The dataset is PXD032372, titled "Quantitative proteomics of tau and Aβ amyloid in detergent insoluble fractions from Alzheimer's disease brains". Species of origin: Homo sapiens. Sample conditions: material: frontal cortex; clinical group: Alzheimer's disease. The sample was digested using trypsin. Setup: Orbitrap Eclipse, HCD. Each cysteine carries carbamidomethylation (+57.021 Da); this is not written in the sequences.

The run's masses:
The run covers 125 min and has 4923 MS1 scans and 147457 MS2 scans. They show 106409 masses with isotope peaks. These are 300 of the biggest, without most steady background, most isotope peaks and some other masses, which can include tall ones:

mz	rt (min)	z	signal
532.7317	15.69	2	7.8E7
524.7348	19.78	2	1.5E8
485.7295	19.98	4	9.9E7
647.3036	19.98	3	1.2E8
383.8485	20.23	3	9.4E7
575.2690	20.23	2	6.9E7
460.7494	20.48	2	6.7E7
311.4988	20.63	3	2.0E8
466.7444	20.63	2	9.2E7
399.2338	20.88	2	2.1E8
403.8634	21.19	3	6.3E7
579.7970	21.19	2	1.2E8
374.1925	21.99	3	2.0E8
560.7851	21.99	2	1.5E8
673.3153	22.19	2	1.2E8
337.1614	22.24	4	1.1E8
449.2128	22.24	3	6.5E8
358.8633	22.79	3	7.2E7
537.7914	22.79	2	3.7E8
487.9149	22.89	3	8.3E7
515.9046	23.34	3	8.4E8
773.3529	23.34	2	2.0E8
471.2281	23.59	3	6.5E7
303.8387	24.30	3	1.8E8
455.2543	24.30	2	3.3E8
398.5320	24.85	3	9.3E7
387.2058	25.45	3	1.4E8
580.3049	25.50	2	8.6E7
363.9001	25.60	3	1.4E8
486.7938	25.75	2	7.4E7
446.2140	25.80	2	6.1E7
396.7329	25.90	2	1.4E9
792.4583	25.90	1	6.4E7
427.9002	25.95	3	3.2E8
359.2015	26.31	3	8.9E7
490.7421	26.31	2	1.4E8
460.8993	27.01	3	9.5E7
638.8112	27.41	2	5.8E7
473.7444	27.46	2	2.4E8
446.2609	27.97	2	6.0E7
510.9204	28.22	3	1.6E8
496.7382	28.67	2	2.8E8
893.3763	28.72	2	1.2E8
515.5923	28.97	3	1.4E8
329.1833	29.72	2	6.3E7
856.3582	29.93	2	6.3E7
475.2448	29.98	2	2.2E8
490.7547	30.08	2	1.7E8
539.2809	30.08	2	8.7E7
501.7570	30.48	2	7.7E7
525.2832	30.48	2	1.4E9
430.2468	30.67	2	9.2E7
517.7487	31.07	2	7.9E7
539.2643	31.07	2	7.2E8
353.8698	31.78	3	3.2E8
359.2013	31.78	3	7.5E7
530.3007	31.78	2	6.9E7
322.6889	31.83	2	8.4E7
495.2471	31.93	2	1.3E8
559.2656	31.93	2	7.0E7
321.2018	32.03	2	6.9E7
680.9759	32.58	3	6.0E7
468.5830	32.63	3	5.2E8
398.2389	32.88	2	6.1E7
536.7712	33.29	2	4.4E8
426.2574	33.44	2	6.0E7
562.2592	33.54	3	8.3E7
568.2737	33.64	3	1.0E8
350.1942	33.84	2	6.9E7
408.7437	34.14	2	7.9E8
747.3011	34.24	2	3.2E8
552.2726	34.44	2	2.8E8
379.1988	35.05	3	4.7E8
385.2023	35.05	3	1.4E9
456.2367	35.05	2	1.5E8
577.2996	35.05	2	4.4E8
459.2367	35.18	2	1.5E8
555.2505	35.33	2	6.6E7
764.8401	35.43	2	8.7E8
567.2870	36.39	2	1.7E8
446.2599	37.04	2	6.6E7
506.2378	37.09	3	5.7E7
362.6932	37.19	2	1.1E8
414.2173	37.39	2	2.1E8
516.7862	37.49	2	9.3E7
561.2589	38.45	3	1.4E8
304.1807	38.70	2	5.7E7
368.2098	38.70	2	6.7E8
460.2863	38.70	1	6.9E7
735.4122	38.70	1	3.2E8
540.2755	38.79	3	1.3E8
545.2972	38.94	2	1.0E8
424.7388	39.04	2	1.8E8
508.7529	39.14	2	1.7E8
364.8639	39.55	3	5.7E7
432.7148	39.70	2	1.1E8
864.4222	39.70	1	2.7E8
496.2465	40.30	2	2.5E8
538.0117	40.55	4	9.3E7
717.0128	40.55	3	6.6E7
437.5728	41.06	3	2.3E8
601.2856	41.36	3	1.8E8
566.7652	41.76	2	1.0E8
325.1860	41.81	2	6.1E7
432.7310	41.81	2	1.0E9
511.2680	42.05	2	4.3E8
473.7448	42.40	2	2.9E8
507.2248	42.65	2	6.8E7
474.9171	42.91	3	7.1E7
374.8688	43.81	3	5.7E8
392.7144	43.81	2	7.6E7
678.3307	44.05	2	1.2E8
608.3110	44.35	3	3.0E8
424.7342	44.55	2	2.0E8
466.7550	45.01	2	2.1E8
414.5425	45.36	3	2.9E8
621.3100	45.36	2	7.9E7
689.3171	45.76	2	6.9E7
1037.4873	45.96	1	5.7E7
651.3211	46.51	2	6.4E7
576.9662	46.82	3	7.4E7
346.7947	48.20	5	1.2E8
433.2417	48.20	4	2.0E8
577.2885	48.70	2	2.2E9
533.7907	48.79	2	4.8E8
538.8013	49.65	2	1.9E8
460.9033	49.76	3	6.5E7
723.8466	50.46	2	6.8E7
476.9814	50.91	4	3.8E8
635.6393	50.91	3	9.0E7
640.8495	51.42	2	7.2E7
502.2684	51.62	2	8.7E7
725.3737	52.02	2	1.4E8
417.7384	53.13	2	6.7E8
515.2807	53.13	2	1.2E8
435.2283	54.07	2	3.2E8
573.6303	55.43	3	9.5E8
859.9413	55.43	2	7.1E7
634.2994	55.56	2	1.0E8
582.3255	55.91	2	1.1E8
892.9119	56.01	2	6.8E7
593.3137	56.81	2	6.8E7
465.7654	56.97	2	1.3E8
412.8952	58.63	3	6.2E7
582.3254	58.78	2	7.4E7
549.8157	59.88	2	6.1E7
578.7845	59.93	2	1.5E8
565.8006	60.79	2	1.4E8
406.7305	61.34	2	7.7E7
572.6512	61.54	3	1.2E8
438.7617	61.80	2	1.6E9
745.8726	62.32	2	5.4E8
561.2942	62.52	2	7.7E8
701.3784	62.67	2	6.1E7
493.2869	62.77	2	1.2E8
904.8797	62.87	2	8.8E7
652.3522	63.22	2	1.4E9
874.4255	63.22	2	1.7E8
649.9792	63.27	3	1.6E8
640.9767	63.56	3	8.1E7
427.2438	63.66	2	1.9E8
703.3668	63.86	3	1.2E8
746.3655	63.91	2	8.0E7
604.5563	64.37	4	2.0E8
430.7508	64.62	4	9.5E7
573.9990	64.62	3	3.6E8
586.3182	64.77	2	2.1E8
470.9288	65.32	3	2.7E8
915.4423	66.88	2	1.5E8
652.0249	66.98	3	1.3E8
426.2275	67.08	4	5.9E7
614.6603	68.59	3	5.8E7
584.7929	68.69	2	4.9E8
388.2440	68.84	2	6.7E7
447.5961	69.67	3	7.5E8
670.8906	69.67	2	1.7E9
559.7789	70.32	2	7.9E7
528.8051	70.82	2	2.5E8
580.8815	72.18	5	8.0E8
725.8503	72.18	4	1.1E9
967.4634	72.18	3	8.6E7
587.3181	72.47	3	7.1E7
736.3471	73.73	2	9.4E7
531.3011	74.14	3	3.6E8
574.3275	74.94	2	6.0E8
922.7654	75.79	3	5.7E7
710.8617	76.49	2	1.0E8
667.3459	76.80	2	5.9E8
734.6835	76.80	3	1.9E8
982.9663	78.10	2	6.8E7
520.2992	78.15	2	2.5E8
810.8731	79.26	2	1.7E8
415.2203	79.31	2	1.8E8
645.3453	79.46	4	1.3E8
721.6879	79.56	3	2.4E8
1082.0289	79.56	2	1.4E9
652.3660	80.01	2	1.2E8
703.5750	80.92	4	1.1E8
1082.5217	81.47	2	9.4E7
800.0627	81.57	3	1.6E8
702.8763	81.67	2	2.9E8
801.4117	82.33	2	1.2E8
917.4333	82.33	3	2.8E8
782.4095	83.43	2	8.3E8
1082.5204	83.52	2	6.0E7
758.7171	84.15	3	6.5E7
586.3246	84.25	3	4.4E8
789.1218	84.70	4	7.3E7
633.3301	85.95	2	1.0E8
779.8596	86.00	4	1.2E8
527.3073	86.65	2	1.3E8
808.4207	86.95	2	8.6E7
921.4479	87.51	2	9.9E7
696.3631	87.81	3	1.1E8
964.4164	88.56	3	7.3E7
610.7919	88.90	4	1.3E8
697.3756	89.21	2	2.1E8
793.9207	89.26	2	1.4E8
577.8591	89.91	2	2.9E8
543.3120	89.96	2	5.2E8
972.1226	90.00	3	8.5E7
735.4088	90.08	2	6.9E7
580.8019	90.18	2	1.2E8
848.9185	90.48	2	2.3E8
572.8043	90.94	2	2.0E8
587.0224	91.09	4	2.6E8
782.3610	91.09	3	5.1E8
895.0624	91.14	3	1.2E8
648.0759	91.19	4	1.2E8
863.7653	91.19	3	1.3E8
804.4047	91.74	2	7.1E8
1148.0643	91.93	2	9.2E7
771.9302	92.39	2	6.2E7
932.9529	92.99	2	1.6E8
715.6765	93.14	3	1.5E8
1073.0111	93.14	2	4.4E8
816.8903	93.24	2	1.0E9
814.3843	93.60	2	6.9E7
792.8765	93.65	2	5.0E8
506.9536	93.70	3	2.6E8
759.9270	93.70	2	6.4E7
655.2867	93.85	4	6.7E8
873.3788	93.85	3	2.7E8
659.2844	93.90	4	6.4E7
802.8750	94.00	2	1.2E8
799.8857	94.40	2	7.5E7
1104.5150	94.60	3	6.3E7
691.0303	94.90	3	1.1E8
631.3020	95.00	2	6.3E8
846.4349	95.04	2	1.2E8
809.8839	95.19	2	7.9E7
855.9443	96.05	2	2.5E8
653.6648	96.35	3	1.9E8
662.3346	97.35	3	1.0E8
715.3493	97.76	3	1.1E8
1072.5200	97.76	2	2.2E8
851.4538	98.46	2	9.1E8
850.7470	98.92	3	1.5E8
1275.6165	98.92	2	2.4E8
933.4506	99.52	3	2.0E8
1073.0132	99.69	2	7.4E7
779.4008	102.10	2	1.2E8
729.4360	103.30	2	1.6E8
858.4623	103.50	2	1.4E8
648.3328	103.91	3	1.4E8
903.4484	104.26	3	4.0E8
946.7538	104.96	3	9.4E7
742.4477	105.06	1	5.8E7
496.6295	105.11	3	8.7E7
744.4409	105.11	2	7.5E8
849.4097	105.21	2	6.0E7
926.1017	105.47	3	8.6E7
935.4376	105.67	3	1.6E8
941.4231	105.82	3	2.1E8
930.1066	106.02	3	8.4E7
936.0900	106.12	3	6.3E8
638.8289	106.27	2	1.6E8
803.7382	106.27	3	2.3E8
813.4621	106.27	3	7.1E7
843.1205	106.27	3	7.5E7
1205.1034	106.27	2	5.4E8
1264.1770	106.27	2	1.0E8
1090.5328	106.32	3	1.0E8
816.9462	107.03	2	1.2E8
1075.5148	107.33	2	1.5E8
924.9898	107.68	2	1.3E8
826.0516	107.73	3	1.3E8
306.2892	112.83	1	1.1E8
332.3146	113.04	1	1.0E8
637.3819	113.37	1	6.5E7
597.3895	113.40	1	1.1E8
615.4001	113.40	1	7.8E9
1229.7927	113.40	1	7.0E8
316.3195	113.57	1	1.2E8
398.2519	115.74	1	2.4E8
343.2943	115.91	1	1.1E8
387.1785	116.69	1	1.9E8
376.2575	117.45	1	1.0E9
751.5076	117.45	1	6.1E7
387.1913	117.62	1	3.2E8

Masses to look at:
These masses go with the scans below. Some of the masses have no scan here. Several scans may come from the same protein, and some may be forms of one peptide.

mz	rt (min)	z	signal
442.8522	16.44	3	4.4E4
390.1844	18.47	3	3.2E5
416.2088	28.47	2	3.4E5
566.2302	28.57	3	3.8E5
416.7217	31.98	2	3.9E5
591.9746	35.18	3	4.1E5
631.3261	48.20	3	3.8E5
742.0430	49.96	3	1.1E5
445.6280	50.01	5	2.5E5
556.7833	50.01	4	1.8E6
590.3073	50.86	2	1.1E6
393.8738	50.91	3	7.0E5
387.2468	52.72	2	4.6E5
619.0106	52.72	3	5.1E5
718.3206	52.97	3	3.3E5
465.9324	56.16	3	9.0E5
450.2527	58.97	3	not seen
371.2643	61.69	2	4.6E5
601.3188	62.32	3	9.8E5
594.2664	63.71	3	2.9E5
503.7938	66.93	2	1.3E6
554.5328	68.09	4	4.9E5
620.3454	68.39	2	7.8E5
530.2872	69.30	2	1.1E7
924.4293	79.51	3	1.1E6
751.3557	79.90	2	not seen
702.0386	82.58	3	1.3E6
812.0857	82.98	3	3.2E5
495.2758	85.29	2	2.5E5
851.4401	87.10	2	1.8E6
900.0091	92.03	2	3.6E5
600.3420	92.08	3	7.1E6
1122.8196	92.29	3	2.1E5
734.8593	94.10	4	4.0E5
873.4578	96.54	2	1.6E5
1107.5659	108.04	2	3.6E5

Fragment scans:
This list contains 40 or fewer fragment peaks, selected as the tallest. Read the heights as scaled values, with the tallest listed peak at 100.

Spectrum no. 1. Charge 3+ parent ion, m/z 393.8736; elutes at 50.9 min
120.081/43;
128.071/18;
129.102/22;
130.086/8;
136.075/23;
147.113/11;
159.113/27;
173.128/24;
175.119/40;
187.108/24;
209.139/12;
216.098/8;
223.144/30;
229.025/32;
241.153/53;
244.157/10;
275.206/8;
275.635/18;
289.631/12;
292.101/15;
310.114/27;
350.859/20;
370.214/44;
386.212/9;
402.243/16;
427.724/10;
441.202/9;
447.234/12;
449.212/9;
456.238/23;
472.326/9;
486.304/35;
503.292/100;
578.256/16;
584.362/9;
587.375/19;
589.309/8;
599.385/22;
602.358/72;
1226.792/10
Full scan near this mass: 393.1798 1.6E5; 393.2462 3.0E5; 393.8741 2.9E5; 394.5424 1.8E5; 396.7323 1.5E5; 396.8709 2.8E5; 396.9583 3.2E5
First choice: [Gln->pyro-Glu]-QITDHTVNLR
Assignment confidence: 0.90
Runners-up: [Gln->pyro-Glu]-QITDHVTNLR [0.10]
Assignments for the leading candidate: y1 175.119; b5 2+ 289.631; y6 2+ 370.214; y3 402.243; y7 2+ 427.724; b4 441.202; b5 578.256; y5-H2O 584.362; y5 602.358

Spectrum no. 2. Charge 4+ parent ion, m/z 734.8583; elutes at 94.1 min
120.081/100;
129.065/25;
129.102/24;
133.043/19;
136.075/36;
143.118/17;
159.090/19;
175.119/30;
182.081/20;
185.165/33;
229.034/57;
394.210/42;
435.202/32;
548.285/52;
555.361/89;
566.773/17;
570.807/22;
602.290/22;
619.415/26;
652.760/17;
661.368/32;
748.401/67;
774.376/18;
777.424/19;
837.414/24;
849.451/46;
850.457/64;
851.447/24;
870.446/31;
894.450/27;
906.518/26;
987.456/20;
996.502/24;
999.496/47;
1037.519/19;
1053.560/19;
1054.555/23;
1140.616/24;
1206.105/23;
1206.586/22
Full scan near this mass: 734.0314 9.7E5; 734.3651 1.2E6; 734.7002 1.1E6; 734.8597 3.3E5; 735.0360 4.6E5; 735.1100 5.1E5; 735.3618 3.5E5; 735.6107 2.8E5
First choice: AGESYTHIQYLFEQESFDHVPALVR
Assignment confidence: 0.90
Runners-up: none
Assignments: imm. F 120.081; b2 129.065; imm. Y 136.075; y1 175.119; y5 555.361; y10 2+ 570.807; y14 2+ 837.414; y8 906.518; b9 987.456; y10 1140.616; y20-H2O 2+ 1206.105; y20-NH3 2+ 1206.586

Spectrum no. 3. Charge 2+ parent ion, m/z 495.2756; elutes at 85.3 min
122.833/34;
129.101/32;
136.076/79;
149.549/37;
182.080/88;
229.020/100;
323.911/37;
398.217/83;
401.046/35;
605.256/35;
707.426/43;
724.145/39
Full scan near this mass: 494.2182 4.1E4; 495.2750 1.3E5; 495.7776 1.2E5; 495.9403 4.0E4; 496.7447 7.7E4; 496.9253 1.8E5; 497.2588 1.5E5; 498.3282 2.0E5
First choice: IHFPLVTY
Assignment confidence: 0.65
Runners-up: none
Assignments: imm. Y 136.076; y1 182.080; b3 398.217; b6 707.426

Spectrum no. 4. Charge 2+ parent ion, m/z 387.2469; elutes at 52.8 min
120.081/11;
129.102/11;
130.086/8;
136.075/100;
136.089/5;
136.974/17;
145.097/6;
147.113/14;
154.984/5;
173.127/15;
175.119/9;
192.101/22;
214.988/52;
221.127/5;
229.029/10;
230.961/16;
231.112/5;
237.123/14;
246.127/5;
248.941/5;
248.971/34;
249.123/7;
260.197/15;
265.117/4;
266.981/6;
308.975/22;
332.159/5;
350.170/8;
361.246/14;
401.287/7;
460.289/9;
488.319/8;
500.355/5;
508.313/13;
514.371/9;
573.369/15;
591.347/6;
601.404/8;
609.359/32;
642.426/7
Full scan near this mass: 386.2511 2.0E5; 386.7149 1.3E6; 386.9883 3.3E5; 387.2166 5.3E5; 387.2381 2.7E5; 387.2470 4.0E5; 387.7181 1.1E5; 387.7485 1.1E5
First choice: TAISLLR
Assignment confidence: 0.75
Runners-up: none
Assignments: a2 145.097; y1 175.119; y3 401.287; y4 488.319; y5 601.404

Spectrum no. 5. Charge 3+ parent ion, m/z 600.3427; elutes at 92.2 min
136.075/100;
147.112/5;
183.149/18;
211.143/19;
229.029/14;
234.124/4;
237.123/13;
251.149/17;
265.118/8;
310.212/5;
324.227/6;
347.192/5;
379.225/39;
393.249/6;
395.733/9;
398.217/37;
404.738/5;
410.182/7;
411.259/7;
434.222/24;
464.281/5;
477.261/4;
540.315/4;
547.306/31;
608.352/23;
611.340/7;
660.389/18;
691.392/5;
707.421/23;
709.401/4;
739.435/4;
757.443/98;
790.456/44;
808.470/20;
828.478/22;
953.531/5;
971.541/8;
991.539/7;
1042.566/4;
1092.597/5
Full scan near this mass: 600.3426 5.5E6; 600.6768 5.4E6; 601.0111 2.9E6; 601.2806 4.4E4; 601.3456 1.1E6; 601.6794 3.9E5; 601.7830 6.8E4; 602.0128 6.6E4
First choice: IHFPLVTYAPIISAEK
Assignment confidence: 0.99
Runners-up: none
Assignments: imm. Y 136.075; y1 147.112; PL-CO internal 183.149; PL internal 211.143; TY-CO internal 237.123; b2 251.149; TY internal 265.118; PLV internal 310.212; PII internal 324.227; y3 347.192; y7 2+ 379.225; b7-H2O 2+ 395.733; b3 398.217; b7 2+ 404.738; PLVT internal 411.259; y4 434.222; b4-H2O 477.261; y5 547.306; b5 608.352; PIISAE internal 611.340; y6 660.389; b6 707.421; y7-H2O 739.435; y7 757.443; b7-H2O 790.456; b7 808.470; y8 828.478; y9 991.539; b9 1042.566; y10 1092.597

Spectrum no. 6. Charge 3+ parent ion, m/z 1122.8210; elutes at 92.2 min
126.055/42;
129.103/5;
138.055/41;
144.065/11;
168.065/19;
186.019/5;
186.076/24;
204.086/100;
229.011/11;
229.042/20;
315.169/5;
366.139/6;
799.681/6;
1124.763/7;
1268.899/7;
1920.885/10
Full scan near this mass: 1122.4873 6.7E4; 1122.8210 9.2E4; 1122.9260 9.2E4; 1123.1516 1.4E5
First choice: unknown

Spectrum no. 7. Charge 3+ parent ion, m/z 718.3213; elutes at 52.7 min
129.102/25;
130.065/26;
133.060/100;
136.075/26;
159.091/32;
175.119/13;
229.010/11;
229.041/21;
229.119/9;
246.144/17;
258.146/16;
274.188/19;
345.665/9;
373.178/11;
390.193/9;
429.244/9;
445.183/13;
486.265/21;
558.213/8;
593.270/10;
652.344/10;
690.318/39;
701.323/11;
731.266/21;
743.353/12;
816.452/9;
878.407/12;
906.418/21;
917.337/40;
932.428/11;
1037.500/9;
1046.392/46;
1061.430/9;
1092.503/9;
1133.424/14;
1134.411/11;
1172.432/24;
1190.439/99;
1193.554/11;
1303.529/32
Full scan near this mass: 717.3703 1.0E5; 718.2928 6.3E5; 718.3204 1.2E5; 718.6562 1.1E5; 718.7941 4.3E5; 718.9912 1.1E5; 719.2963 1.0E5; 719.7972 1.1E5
First choice: RSEIPCYWENQPTGCQK
Assignment confidence: 0.99
Runners-up: none
Assignments: y1-H2O 129.102; imm. Y 136.075; imm. W 159.091; y2-NH3 258.146; y6 2+ 345.665; b3 373.178; b4 486.265; y5 593.270; y6 690.318; b6 743.353; b7 906.418; y8 932.428; b8 1092.503

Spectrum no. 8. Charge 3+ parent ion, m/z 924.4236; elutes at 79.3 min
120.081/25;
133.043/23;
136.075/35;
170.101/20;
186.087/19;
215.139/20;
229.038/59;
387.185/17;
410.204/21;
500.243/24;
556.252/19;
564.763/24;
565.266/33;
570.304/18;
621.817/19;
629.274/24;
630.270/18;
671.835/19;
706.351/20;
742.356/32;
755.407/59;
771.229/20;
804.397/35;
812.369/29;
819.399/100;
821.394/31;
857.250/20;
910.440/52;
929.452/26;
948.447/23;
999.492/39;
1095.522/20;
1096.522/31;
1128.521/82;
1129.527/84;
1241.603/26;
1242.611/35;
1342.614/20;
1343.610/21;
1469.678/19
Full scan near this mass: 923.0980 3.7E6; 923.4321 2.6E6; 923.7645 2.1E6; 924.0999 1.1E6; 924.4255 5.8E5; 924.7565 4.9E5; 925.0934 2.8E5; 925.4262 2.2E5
First choice: AYHEQLSVAEITSSCFEPNSQM[Oxidation]VK
Assignment confidence: 0.90
Runners-up: none
Assignments: imm. F 120.081; imm. C(cam) 133.043; imm. Y 136.075; IT internal 215.139; SVAE internal 387.185; y7 2+ 410.204; b9 2+ 500.243; b10-NH3 2+ 556.252; b10 2+ 564.763; b10 2+ isotope 565.266; b5 629.274; b12 2+ 671.835; b13-H2O 2+ 706.351; b6 742.356; y7-CH4SO 755.407; b7-NH3 812.369; y7 819.399; b8-H2O 910.440; y8 948.447; b9 999.492; y9 1095.522; b10 1128.521; b10 isotope 1129.527; b11 1241.603; b11 isotope 1242.611

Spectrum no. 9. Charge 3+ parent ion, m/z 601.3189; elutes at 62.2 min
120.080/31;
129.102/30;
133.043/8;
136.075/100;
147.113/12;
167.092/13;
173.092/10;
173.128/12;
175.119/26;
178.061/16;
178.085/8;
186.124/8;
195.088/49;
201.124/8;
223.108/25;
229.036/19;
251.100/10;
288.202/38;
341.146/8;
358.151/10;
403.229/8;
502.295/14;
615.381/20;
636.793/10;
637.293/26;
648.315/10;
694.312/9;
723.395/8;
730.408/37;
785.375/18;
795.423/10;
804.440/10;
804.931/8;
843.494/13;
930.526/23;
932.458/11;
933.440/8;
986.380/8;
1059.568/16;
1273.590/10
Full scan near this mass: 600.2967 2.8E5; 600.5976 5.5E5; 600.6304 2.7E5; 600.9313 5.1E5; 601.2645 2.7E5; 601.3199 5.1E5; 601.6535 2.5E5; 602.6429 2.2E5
First choice: GHYTVGKESIDLVLDR
Assignment confidence: 0.98
Runners-up: none
Assignments: imm. Y 136.075; a2 167.092; TV-CO internal 173.128; y1 175.119; GK internal 186.124; b2 195.088; TV internal 201.124; b3 358.151; y3 403.229; y4 502.295; y5 615.381; y6 730.408; y14-H2O 2+ 795.423; y14 2+ 804.440; y7 843.494; y8 930.526; y9 1059.568

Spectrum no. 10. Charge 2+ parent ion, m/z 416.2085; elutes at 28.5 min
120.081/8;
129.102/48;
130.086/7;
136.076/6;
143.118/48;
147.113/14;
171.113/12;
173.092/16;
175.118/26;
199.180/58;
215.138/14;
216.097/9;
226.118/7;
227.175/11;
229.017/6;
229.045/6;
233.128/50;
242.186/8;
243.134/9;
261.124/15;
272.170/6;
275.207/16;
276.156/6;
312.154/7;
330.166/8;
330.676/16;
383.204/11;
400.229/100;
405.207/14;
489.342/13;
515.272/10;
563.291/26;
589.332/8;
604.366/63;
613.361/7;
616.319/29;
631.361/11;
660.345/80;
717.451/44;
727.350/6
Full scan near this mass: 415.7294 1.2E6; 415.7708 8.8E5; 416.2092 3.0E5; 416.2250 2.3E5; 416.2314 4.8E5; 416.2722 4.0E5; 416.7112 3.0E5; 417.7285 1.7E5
First choice: SQTGWPR
Assignment confidence: 0.50
Runners-up: none
Assignments: y1 175.118; b2 216.097; y2 272.170; y4 515.272; y5 616.319; y6-NH3 727.350

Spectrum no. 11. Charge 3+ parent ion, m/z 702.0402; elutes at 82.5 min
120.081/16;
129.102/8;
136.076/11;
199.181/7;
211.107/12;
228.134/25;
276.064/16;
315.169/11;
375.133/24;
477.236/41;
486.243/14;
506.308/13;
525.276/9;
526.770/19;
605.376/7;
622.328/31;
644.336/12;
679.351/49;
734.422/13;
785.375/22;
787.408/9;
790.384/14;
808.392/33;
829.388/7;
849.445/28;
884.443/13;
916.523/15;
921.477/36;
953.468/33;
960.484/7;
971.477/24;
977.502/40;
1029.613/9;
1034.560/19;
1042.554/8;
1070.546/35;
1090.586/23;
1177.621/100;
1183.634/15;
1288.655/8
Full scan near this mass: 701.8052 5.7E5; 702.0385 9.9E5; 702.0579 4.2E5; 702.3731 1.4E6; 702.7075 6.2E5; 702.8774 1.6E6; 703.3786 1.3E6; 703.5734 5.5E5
First choice: no confident match
Some peaks fit a peptide that may have been co-isolated: VQSLQDEVAFLR (2+, m/z 702.88): b2 228.134; b3 315.169; y4 506.308; y5 605.376; y6 734.422; y7 849.445; y8 977.502; y9 1090.586; y10 1177.621

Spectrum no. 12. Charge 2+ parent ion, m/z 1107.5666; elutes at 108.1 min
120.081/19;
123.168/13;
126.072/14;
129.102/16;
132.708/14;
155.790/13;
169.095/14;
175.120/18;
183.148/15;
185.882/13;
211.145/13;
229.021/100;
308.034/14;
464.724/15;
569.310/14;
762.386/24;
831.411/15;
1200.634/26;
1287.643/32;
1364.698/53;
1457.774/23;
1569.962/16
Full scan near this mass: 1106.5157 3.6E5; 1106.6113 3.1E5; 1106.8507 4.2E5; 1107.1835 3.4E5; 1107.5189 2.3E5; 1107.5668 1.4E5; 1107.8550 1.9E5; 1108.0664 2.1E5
First choice: NDVLDSLGISPDLLPEDFVR
Assignment confidence: 0.90
Runners-up: none
Assignments: imm. F 120.081; y1 175.120; y6 762.386; y10 1200.634; y13 1457.774

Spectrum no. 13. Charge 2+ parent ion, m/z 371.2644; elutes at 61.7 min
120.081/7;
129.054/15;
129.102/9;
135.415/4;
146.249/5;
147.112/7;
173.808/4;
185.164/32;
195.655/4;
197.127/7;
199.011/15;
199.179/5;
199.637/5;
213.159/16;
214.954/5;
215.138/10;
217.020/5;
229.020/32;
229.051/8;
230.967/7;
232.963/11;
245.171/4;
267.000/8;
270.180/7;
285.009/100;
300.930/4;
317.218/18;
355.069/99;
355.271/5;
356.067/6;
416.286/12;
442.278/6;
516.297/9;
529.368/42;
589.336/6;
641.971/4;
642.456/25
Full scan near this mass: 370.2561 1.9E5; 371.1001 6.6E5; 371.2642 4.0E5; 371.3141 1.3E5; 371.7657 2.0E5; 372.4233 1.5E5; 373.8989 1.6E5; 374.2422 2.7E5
First choice: VLLVGLK
Assignment confidence: 0.99
Runners-up: none
Assignments: y1-H2O 129.102; y1 147.112; a2 185.164; b2 213.159; LVG internal 270.180; y3 317.218; y4 416.286; y5 529.368; y6 642.456

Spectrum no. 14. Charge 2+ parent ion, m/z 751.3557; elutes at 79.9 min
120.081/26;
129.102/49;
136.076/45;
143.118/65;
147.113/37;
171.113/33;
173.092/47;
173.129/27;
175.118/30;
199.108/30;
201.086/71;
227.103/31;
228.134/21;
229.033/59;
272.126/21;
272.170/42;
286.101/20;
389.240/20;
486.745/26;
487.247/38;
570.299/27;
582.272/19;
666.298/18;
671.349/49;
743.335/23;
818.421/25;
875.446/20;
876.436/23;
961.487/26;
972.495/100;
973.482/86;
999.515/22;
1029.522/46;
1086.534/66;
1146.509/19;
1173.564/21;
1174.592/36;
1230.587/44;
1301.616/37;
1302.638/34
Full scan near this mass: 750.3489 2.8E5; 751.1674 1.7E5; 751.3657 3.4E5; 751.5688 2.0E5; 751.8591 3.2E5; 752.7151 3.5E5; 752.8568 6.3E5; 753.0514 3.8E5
First choice: AEAGSGGPGFTFTFR
Assignment confidence: 0.99
Runners-up: none
Assignments: imm. F 120.081; a2 173.092; y1 175.118; b2 201.086; b3 272.126; y8 2+ 486.745; y4 570.299; y5 671.349; y6 818.421; y7 875.446; y8 972.495; y9 1029.522; y10 1086.534; y11 1173.564; y12 1230.587; y13 1301.616

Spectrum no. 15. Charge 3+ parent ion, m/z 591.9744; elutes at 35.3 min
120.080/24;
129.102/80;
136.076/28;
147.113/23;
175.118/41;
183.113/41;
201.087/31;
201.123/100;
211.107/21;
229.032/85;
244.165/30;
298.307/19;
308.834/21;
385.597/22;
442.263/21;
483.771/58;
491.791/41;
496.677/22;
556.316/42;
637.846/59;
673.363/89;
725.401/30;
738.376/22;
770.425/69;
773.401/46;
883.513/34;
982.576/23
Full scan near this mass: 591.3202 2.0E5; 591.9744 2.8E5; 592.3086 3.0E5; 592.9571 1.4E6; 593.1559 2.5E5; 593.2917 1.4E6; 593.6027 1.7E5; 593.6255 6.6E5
First choice: EVAEAYEVLSDKHKR
Assignment confidence: 0.99
Runners-up: none
Assignments: imm. Y 136.076; y1 175.118; AE internal 201.087; a2 201.123; b2-H2O 211.107; y7 2+ 442.263; y8 2+ 491.791; y9 2+ 556.316; y10 2+ 637.846; y11 2+ 673.363; y6 770.425; y13 2+ 773.401; y7 883.513; y8 982.576

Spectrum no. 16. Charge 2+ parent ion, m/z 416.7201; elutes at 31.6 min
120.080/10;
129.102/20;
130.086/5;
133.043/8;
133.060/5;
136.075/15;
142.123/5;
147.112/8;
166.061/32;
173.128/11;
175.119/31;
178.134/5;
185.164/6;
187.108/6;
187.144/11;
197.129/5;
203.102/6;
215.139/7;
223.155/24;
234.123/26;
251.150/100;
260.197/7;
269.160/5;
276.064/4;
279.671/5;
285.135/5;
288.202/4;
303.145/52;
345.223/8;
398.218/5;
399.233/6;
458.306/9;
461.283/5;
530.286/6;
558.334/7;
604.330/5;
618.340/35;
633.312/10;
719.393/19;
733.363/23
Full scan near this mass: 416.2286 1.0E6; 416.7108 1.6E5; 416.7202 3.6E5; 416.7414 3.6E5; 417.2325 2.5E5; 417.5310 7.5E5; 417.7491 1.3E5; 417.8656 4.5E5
First choice: VDCLVAR
Assignment confidence: 0.98
Runners-up: none
Assignments: imm. C(cam) 133.043; y1 175.119; a2 187.108; y3 345.223; y4 458.306; y5 618.340; y6 733.363

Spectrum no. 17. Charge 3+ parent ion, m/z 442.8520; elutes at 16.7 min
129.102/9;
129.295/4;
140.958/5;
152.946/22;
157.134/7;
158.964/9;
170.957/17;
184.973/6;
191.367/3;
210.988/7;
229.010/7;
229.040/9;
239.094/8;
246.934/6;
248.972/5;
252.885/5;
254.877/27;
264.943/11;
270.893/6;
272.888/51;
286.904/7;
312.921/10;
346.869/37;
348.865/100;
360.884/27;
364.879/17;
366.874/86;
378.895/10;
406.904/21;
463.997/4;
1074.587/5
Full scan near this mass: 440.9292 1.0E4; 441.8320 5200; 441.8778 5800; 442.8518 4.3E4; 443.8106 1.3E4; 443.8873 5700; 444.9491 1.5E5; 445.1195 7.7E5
First choice: not identified

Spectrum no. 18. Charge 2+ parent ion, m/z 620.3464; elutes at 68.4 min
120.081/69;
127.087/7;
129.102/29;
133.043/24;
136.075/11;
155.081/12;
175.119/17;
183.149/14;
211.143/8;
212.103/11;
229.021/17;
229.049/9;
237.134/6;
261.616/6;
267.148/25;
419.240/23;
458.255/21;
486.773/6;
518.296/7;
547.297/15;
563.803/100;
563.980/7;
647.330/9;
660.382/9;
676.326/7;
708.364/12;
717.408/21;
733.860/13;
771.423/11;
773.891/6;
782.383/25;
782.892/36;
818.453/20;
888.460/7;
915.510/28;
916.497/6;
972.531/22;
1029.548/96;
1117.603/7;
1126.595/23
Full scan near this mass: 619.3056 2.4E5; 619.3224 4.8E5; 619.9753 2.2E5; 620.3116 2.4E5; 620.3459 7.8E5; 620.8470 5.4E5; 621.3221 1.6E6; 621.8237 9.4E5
First choice: LPGGPTGLQPFR
Assignment confidence: 0.99
Runners-up: none
Assignments: imm. F 120.081; PG-CO internal 127.087; PG internal 155.081; y1 175.119; a2 183.149; b2 211.143; PGG internal 212.103; y3 419.240; y8 2+ 458.255; y9 2+ 486.773; y4 547.297; y11 2+ 563.803; y5 660.382; y6 717.408; y7 818.453; y8 915.510; y9 972.531; y10 1029.548; y11 1126.595

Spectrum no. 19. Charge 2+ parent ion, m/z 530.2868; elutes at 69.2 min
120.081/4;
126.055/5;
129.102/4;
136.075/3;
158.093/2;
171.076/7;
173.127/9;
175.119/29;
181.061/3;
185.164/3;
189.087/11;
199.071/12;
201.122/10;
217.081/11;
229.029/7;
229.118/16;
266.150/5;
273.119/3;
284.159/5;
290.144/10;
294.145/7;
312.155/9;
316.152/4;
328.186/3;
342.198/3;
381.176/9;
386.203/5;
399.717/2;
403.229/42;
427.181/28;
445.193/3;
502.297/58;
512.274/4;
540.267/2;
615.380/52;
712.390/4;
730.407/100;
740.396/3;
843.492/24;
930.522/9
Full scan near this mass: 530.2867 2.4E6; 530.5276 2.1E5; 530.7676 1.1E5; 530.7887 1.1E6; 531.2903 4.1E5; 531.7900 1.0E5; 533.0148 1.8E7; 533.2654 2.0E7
Against scan 9, the neutral mass is about 742.38 Da lighter. Shared peaks include scan 9's y1, y3, y4, y5, y6, y7 and y8.
First choice: ESIDLVLDR
Assignment confidence: 0.99
Runners-up: none
Assignments: y1-NH3 158.093; SI-CO internal 173.127; y1 175.119; a2 189.087; b2-H2O 199.071; SI internal 201.122; b2 217.081; ID internal 229.118; y2-NH3 273.119; y2 290.144; b3-H2O 312.155; SID internal 316.152; DLV internal 328.186; y3-NH3 386.203; y3 403.229; b4-H2O 427.181; b4 445.193; y4 502.297; b5-H2O 540.267; y5 615.380; y6 730.407; y7 843.492; y8 930.522

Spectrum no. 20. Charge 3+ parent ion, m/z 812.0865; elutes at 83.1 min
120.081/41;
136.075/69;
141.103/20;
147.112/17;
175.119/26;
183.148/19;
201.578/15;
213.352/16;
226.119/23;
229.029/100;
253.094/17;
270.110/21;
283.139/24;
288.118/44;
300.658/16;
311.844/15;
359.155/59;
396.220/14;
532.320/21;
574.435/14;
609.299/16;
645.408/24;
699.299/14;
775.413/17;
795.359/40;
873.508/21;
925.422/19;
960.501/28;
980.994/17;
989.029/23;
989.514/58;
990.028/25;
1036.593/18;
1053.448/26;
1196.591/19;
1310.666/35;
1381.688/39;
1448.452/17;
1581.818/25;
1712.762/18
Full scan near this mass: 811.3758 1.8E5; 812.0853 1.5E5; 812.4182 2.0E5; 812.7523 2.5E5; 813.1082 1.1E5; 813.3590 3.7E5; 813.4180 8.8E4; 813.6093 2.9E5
First choice: ATDAVGPQLSLANCYEVLSAAKR
Assignment confidence: 0.99
Runners-up: none
Assignments: imm. Y 136.075; y1 175.119; PQ internal 226.119; b3-H2O 270.110; GPQ internal 283.139; b3 288.118; b4 359.155; y5 532.320; y6 645.408; y8 873.508; y17 2+ 960.501; y18 2+ 989.029; y9 1036.593; y10 1196.591; y11 1310.666; y12 1381.688; y14 1581.818

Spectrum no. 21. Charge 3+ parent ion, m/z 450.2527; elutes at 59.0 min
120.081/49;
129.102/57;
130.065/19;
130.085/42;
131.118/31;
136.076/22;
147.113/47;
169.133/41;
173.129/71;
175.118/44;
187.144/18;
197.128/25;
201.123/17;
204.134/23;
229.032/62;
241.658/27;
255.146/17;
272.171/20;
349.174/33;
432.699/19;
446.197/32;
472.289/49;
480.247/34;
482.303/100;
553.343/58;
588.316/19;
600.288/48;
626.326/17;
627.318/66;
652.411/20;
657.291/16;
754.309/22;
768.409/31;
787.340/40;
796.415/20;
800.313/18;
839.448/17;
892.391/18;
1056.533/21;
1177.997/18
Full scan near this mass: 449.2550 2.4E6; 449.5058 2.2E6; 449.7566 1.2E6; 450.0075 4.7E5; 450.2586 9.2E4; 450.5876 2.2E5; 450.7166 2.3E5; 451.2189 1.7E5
First choice: ADRWAPVAPLPR
Assignment confidence: 0.99
Runners-up: none
Assignments: y1 175.118; y4 2+ 241.658; y2-NH3 255.146; y2 272.171; b6 2+ 349.174; y4 482.303; y5 553.343; b5 600.288; y6 652.411; a7 768.409; b7 796.415

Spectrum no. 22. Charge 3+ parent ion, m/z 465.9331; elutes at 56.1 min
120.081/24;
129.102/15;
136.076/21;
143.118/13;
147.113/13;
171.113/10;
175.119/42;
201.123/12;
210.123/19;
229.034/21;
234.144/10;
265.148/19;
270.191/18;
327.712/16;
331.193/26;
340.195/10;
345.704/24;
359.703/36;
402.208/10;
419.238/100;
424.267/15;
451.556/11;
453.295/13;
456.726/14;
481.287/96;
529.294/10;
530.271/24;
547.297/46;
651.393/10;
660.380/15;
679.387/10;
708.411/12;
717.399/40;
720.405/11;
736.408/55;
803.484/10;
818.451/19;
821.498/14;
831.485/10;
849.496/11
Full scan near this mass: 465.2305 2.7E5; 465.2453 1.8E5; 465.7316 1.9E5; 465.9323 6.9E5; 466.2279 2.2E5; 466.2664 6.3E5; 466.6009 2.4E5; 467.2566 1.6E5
Compared with scan 18, this peptide measures about 156.10 Da heavier. Shared peaks include that scan's y1, y3, y4, y5, y6 and y7.
First choice: RLPGGPTGLQPFR
Assignment confidence: 0.99
Runners-up: none
Assignments: imm. F 120.081; GL-CO internal 143.118; GL internal 171.113; y1 175.119; y3 2+ 210.123; b2 270.191; b7-H2O 2+ 331.193; b7 2+ 340.195; b8-H2O 2+ 359.703; y3-NH3 402.208; y3 419.238; b4 424.267; a5 453.295; b5 481.287; b11-NH3 2+ 529.294; y4-NH3 530.271; y4 547.297; a7 651.393; y5 660.380; b7 679.387; a8 708.411; y6 717.399; b8 736.408; y7 818.451; a9 821.498; b9-H2O 831.485; b9 849.496

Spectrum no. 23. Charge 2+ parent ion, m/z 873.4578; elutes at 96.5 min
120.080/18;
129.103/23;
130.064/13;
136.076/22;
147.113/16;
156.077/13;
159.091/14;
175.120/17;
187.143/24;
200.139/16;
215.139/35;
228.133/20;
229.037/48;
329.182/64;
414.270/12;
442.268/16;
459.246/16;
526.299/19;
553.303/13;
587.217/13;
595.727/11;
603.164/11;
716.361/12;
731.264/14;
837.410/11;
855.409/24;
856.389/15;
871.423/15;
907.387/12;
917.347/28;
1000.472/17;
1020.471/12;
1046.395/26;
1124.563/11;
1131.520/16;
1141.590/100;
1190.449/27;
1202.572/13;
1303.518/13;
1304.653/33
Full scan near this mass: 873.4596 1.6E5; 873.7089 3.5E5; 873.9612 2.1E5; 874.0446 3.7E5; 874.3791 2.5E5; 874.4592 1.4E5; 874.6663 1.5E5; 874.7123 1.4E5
First choice: TINLYPLTNYTFGTK
Assignment confidence: 0.99
Runners-up: none
Assignments: imm. F 120.080; y1-H2O 129.103; imm. Y 136.076; y1 147.113; a2 187.143; IN-CO internal 200.139; b2 215.139; IN internal 228.133; b3 329.182; a4 414.270; b4 442.268; y5 553.303; y6 716.361; y10-NH3 1124.563; y10 1141.590; y11 1304.653

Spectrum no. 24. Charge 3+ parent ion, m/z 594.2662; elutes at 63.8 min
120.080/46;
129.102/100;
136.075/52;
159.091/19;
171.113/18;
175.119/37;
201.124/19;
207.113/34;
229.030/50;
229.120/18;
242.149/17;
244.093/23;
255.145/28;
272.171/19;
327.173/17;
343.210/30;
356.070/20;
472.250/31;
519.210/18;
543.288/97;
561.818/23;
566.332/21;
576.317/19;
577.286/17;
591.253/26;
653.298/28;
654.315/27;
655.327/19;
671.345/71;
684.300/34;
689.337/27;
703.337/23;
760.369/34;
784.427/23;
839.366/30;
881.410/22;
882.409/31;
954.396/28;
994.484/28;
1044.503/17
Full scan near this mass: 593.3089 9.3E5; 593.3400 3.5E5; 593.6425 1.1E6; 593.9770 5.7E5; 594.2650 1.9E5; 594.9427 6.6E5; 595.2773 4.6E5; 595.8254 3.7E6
First choice: GDAAVYCFHAAAGEWR
Assignment confidence: 0.90
Runners-up: none
Assignments: imm. F 120.080; imm. Y 136.075; imm. W 159.091; y1 175.119; AAV internal 242.149; b3 244.093; y11 2+ 684.300; y6 689.337; y7 760.369; y9 1044.503
Probably co-isolated: YKPYEEALLQAEAPR (3+, m/z 593.31): y2 272.171; y3 343.210; y4 472.250; y5 543.288; y6 671.345; y7 784.427; b7 881.410; b8 994.484

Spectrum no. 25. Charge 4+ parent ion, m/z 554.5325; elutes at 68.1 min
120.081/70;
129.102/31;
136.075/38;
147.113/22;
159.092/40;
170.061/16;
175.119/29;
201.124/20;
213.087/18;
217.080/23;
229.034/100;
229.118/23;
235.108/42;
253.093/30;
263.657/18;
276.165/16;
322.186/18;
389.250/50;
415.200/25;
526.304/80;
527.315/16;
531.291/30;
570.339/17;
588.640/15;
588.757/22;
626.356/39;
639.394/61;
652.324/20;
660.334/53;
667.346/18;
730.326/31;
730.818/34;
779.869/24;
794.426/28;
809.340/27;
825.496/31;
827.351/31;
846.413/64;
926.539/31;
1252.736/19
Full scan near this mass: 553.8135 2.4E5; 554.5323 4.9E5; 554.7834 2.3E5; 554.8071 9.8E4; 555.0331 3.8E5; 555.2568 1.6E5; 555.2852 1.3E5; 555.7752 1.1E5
First choice: HDEASSLSHPDLTSVIHLTR
Assignment confidence: 0.99
Runners-up: none
Assignments: y1 175.119; b2 253.093; y4 2+ 263.657; y2 276.165; y3 389.250; y4 526.304; y11 2+ 626.356; y5 639.394; b14-H2O 2+ 730.326; b8-H2O 809.340; y7 825.496; b8 827.351; y8 926.539

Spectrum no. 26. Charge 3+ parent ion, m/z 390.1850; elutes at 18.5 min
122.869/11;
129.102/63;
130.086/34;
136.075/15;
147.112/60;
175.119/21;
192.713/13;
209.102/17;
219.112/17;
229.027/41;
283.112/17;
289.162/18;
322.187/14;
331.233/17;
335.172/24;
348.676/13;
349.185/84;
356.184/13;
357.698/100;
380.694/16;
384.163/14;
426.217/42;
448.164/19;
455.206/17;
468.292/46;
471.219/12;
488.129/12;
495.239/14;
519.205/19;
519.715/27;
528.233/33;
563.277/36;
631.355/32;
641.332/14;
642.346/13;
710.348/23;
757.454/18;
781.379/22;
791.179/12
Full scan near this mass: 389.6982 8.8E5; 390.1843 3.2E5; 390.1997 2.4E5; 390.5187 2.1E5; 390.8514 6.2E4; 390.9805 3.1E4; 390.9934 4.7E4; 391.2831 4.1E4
First choice: LNCAFHHNR
Assignment confidence: 0.99
Runners-up: none
Assignments: y1 175.119; y2 289.162; y3 426.217; y7 2+ 471.219; y8-NH3 2+ 519.715; y8 2+ 528.233; y4 563.277; y5 710.348; y6 781.379

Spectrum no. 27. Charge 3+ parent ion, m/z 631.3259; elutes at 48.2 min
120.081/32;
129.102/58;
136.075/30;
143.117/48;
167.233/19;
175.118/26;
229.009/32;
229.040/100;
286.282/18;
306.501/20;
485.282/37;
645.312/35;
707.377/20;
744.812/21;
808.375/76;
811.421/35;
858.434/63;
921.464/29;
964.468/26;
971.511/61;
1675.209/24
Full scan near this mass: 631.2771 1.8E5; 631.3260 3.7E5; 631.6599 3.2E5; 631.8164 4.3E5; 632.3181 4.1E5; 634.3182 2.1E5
First choice: KAVSEQSGAIIYCPVNR
Assignment confidence: 0.90
Runners-up: none
Assignments: imm. Y 136.075; y1 175.118; y4 485.282; y5 645.312; y6 808.375; b9 858.434; y7 921.464; b10 971.511

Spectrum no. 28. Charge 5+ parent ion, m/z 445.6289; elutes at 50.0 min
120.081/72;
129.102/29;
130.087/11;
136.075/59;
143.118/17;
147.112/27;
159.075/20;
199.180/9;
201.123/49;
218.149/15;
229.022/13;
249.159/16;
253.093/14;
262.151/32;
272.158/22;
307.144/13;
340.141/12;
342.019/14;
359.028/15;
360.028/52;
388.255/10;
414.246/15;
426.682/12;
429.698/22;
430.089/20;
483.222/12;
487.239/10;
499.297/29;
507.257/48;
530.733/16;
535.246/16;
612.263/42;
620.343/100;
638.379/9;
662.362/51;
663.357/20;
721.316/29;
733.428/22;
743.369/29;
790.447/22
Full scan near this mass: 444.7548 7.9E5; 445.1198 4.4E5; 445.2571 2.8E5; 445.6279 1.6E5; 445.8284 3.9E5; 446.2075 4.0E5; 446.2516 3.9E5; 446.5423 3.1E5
First choice: TGISHGHTVYVVHDGFEGLAK
Assignment confidence: 0.90
Runners-up: none
Assignments: imm. F 120.081; y1-H2O 129.102; y1-NH3 130.087; imm. Y 136.075; y1 147.112; b2 159.075; y2-NH3 201.123; y2 218.149; b3 272.158; y4 388.255; y9 2+ 487.239; b14-H2O 2+ 743.369
Probably co-isolated: TGIISLCK (2+, m/z 446.25): y2 307.144; y4 507.257; y5 620.343; y6 733.428; y7 790.447

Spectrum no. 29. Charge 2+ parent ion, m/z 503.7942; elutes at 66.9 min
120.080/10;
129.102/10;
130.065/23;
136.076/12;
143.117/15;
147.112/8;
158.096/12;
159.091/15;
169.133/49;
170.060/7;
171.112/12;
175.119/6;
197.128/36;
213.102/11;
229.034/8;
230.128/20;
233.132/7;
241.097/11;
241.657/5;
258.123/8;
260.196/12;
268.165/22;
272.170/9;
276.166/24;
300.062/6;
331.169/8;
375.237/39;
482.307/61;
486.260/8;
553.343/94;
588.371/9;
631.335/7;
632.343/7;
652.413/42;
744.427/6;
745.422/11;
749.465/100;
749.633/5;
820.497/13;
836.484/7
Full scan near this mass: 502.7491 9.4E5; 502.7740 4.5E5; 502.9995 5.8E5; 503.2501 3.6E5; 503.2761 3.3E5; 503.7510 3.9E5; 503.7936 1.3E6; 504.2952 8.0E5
Compared with scan 21, the neutral mass is about 342.16 Da lighter. The peaks in common include that scan's y1, y2, y4, y4 2+, y5 and y6. Moved by the same mass: scan 21's b5 to 258.123 (b2 here).
First choice: WAPVAPLPR
Assignment confidence: 0.99
Runners-up: none
Assignments: VA-CO internal 143.117; imm. W 159.091; PV-CO internal 169.133; VA internal 171.112; y1 175.119; PV internal 197.128; a2 230.128; y4 2+ 241.657; b2 258.123; APV internal 268.165; y2 272.170; y7 2+ 375.237; y4 482.307; y5 553.343; y6 652.413; y7 749.465; y8 820.497

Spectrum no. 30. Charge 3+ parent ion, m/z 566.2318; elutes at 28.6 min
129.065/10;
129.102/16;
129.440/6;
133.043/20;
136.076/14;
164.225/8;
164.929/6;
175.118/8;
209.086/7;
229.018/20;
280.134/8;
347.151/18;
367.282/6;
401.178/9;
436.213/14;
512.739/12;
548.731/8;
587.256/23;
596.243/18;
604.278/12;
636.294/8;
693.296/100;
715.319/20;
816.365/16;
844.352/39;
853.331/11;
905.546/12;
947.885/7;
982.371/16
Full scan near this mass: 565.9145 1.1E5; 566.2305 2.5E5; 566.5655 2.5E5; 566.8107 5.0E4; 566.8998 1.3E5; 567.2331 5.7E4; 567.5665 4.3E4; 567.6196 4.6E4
First choice: RDEWQECPCSSSR
Assignment confidence: 0.99
Runners-up: none
Assignments: imm. C(cam) 133.043; y1 175.118; y6 2+ 347.151; b3 401.178; y4 436.213; b4 587.256; y5 596.243; y6 693.296; b5 715.319; a6 816.365; b6 844.352; y7 853.331; y8 982.371

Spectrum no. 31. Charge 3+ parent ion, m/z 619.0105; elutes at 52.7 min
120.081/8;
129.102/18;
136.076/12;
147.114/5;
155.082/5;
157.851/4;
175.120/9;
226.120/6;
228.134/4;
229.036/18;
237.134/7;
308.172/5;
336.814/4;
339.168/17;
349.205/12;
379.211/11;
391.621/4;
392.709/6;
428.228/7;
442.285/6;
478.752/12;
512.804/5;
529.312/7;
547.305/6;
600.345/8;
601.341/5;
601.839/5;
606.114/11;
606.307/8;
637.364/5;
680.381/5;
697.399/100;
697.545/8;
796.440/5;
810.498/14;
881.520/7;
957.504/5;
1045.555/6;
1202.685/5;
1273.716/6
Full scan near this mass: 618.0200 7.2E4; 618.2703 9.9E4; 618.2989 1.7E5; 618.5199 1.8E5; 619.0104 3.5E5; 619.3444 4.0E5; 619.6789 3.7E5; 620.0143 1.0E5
First choice: VHAAPAAPSATALPASPVAR
Assignment confidence: 0.99
Runners-up: none
Assignments: y1 175.120; b2 237.134; b3 308.172; y7 2+ 349.205; b4 379.211; b9-H2O 2+ 392.709; b10-H2O 2+ 428.228; y4 442.285; b11-H2O 2+ 478.752; y5 529.312; b6 547.305; y6 600.345; y7-NH3 680.381; y7 697.399; b18-H2O 2+ 796.440; y8 810.498; y9 881.520; b12 1045.555

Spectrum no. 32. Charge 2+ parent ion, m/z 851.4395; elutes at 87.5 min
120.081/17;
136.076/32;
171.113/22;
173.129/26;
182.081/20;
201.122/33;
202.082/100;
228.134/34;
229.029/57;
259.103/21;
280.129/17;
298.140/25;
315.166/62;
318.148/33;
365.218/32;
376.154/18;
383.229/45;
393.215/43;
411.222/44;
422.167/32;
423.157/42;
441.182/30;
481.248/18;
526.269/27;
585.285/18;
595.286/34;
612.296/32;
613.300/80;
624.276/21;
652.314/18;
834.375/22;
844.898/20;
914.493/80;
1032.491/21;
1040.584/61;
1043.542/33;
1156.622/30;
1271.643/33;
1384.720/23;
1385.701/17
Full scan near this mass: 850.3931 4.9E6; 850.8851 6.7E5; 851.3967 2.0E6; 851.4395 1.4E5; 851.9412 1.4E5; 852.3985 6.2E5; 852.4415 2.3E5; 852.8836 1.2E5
First choice: AVM[Oxidation]IDLEPTVVDEVR
Assignment confidence: 0.90
Runners-up: none
Assignments: b2 171.113; b3 318.148; y8 914.493; y9 1043.542; y10 1156.622; y11 1271.643; y12 1384.720

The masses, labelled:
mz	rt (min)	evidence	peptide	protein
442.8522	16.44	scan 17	unassigned	-
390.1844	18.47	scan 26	LNCAFHHNR	ZC3H11A (or a close relative)
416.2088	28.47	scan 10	SQTGWPR (only a guess)	NUDT21, if the peptide is right
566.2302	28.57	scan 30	RDEWQECPCSSSR	KBTBD11
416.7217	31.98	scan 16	VDCLVAR	SH2D3C
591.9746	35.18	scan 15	EVAEAYEVLSDKHKR	DNAJB2
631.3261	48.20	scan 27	KAVSEQSGAIIYCPVNR	SH2D3C
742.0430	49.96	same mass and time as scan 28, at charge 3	TGISHGHTVYVVHDGFEGLAK	PFKL
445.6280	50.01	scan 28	TGISHGHTVYVVHDGFEGLAK	PFKL
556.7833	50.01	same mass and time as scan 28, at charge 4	TGISHGHTVYVVHDGFEGLAK	PFKL
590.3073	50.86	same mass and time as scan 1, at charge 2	[Gln->pyro-Glu]-QITDHTVNLR	PKP2
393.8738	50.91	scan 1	[Gln->pyro-Glu]-QITDHTVNLR	PKP2
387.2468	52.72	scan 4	TAISLLR (uncertain)	PKP2, if the peptide is right
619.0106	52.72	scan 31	VHAAPAAPSATALPASPVAR	SH2D3C
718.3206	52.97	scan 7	RSEIPCYWENQPTGCQK	ZC3H11A (or a close relative)
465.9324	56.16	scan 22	RLPGGPTGLQPFR	KBTBD11
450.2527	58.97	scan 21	ADRWAPVAPLPR	KBTBD11
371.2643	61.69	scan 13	VLLVGLK	SAE1
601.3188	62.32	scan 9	GHYTVGKESIDLVLDR	TUBA8
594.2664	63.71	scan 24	GDAAVYCFHAAAGEWR	KBTBD11
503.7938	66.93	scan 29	WAPVAPLPR	KBTBD11
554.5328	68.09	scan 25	HDEASSLSHPDLTSVIHLTR	MDN1
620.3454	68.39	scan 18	LPGGPTGLQPFR	KBTBD11
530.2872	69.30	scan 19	ESIDLVLDR	TUBA8
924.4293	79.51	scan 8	AYHEQLSVAEITSSCFEPNSQM[Oxidation]VK	TUBA8
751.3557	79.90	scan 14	AEAGSGGPGFTFTFR	DNAJB2
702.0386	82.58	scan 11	unassigned	-
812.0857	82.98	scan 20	ATDAVGPQLSLANCYEVLSAAKR	KBTBD11
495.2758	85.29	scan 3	IHFPLVTY (uncertain)	TUBA8, if the peptide is right
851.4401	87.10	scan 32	AVM[Oxidation]IDLEPTVVDEVR	TUBA8
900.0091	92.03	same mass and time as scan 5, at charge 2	IHFPLVTYAPIISAEK	TUBA8
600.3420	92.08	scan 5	IHFPLVTYAPIISAEK	TUBA8
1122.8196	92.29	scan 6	unassigned	-
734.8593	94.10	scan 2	AGESYTHIQYLFEQESFDHVPALVR	SH2D3C
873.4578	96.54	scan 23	TINLYPLTNYTFGTK	NUDT21
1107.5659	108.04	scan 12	NDVLDSLGISPDLLPEDFVR	SAE1

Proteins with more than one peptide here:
- Scans 2, 16, 27 and 31: 4 peptides of SH2 domain-containing protein 3C (SH2D3C, Q8N5H7). These scans cover residues 274-298, 305-321, 425-444 and 597-603 of its 860 residues.
- Scans 5, 8, 9, 19 and 32: 5 peptides of Tubulin alpha-8 chain (TUBA8, Q9NY65). These scans cover residues 65-79, 106-121 and 265-304 of its 449 residues. Scan 3 may belong here too.
- Scans 7 and 26: 2 peptides of Zinc finger CCCH domain-containing protein 11A (ZC3H11A, O75152). These scans cover residues 61-86 of its 810 residues. Each could also come from a close relative.
- Scans 12 and 13: 2 peptides of SUMO-activating enzyme subunit 1 (SAE1, Q9UBE0). These scans cover residues 39-45 and 274-293 of its 346 residues.
- Scans 14 and 15: 2 peptides of DnaJ homolog subfamily B member 2 (DNAJB2, P25686). These scans cover residues 48-62 and 83-97 of its 324 residues.
- Scans 18, 20, 21, 22, 24, 29 and 30: 7 peptides of Kelch repeat and BTB domain-containing protein 11 (KBTBD11, O94819). These scans cover residues 223-245, 323-338, 432-443, 477-489 and 542-554 of its 623 residues.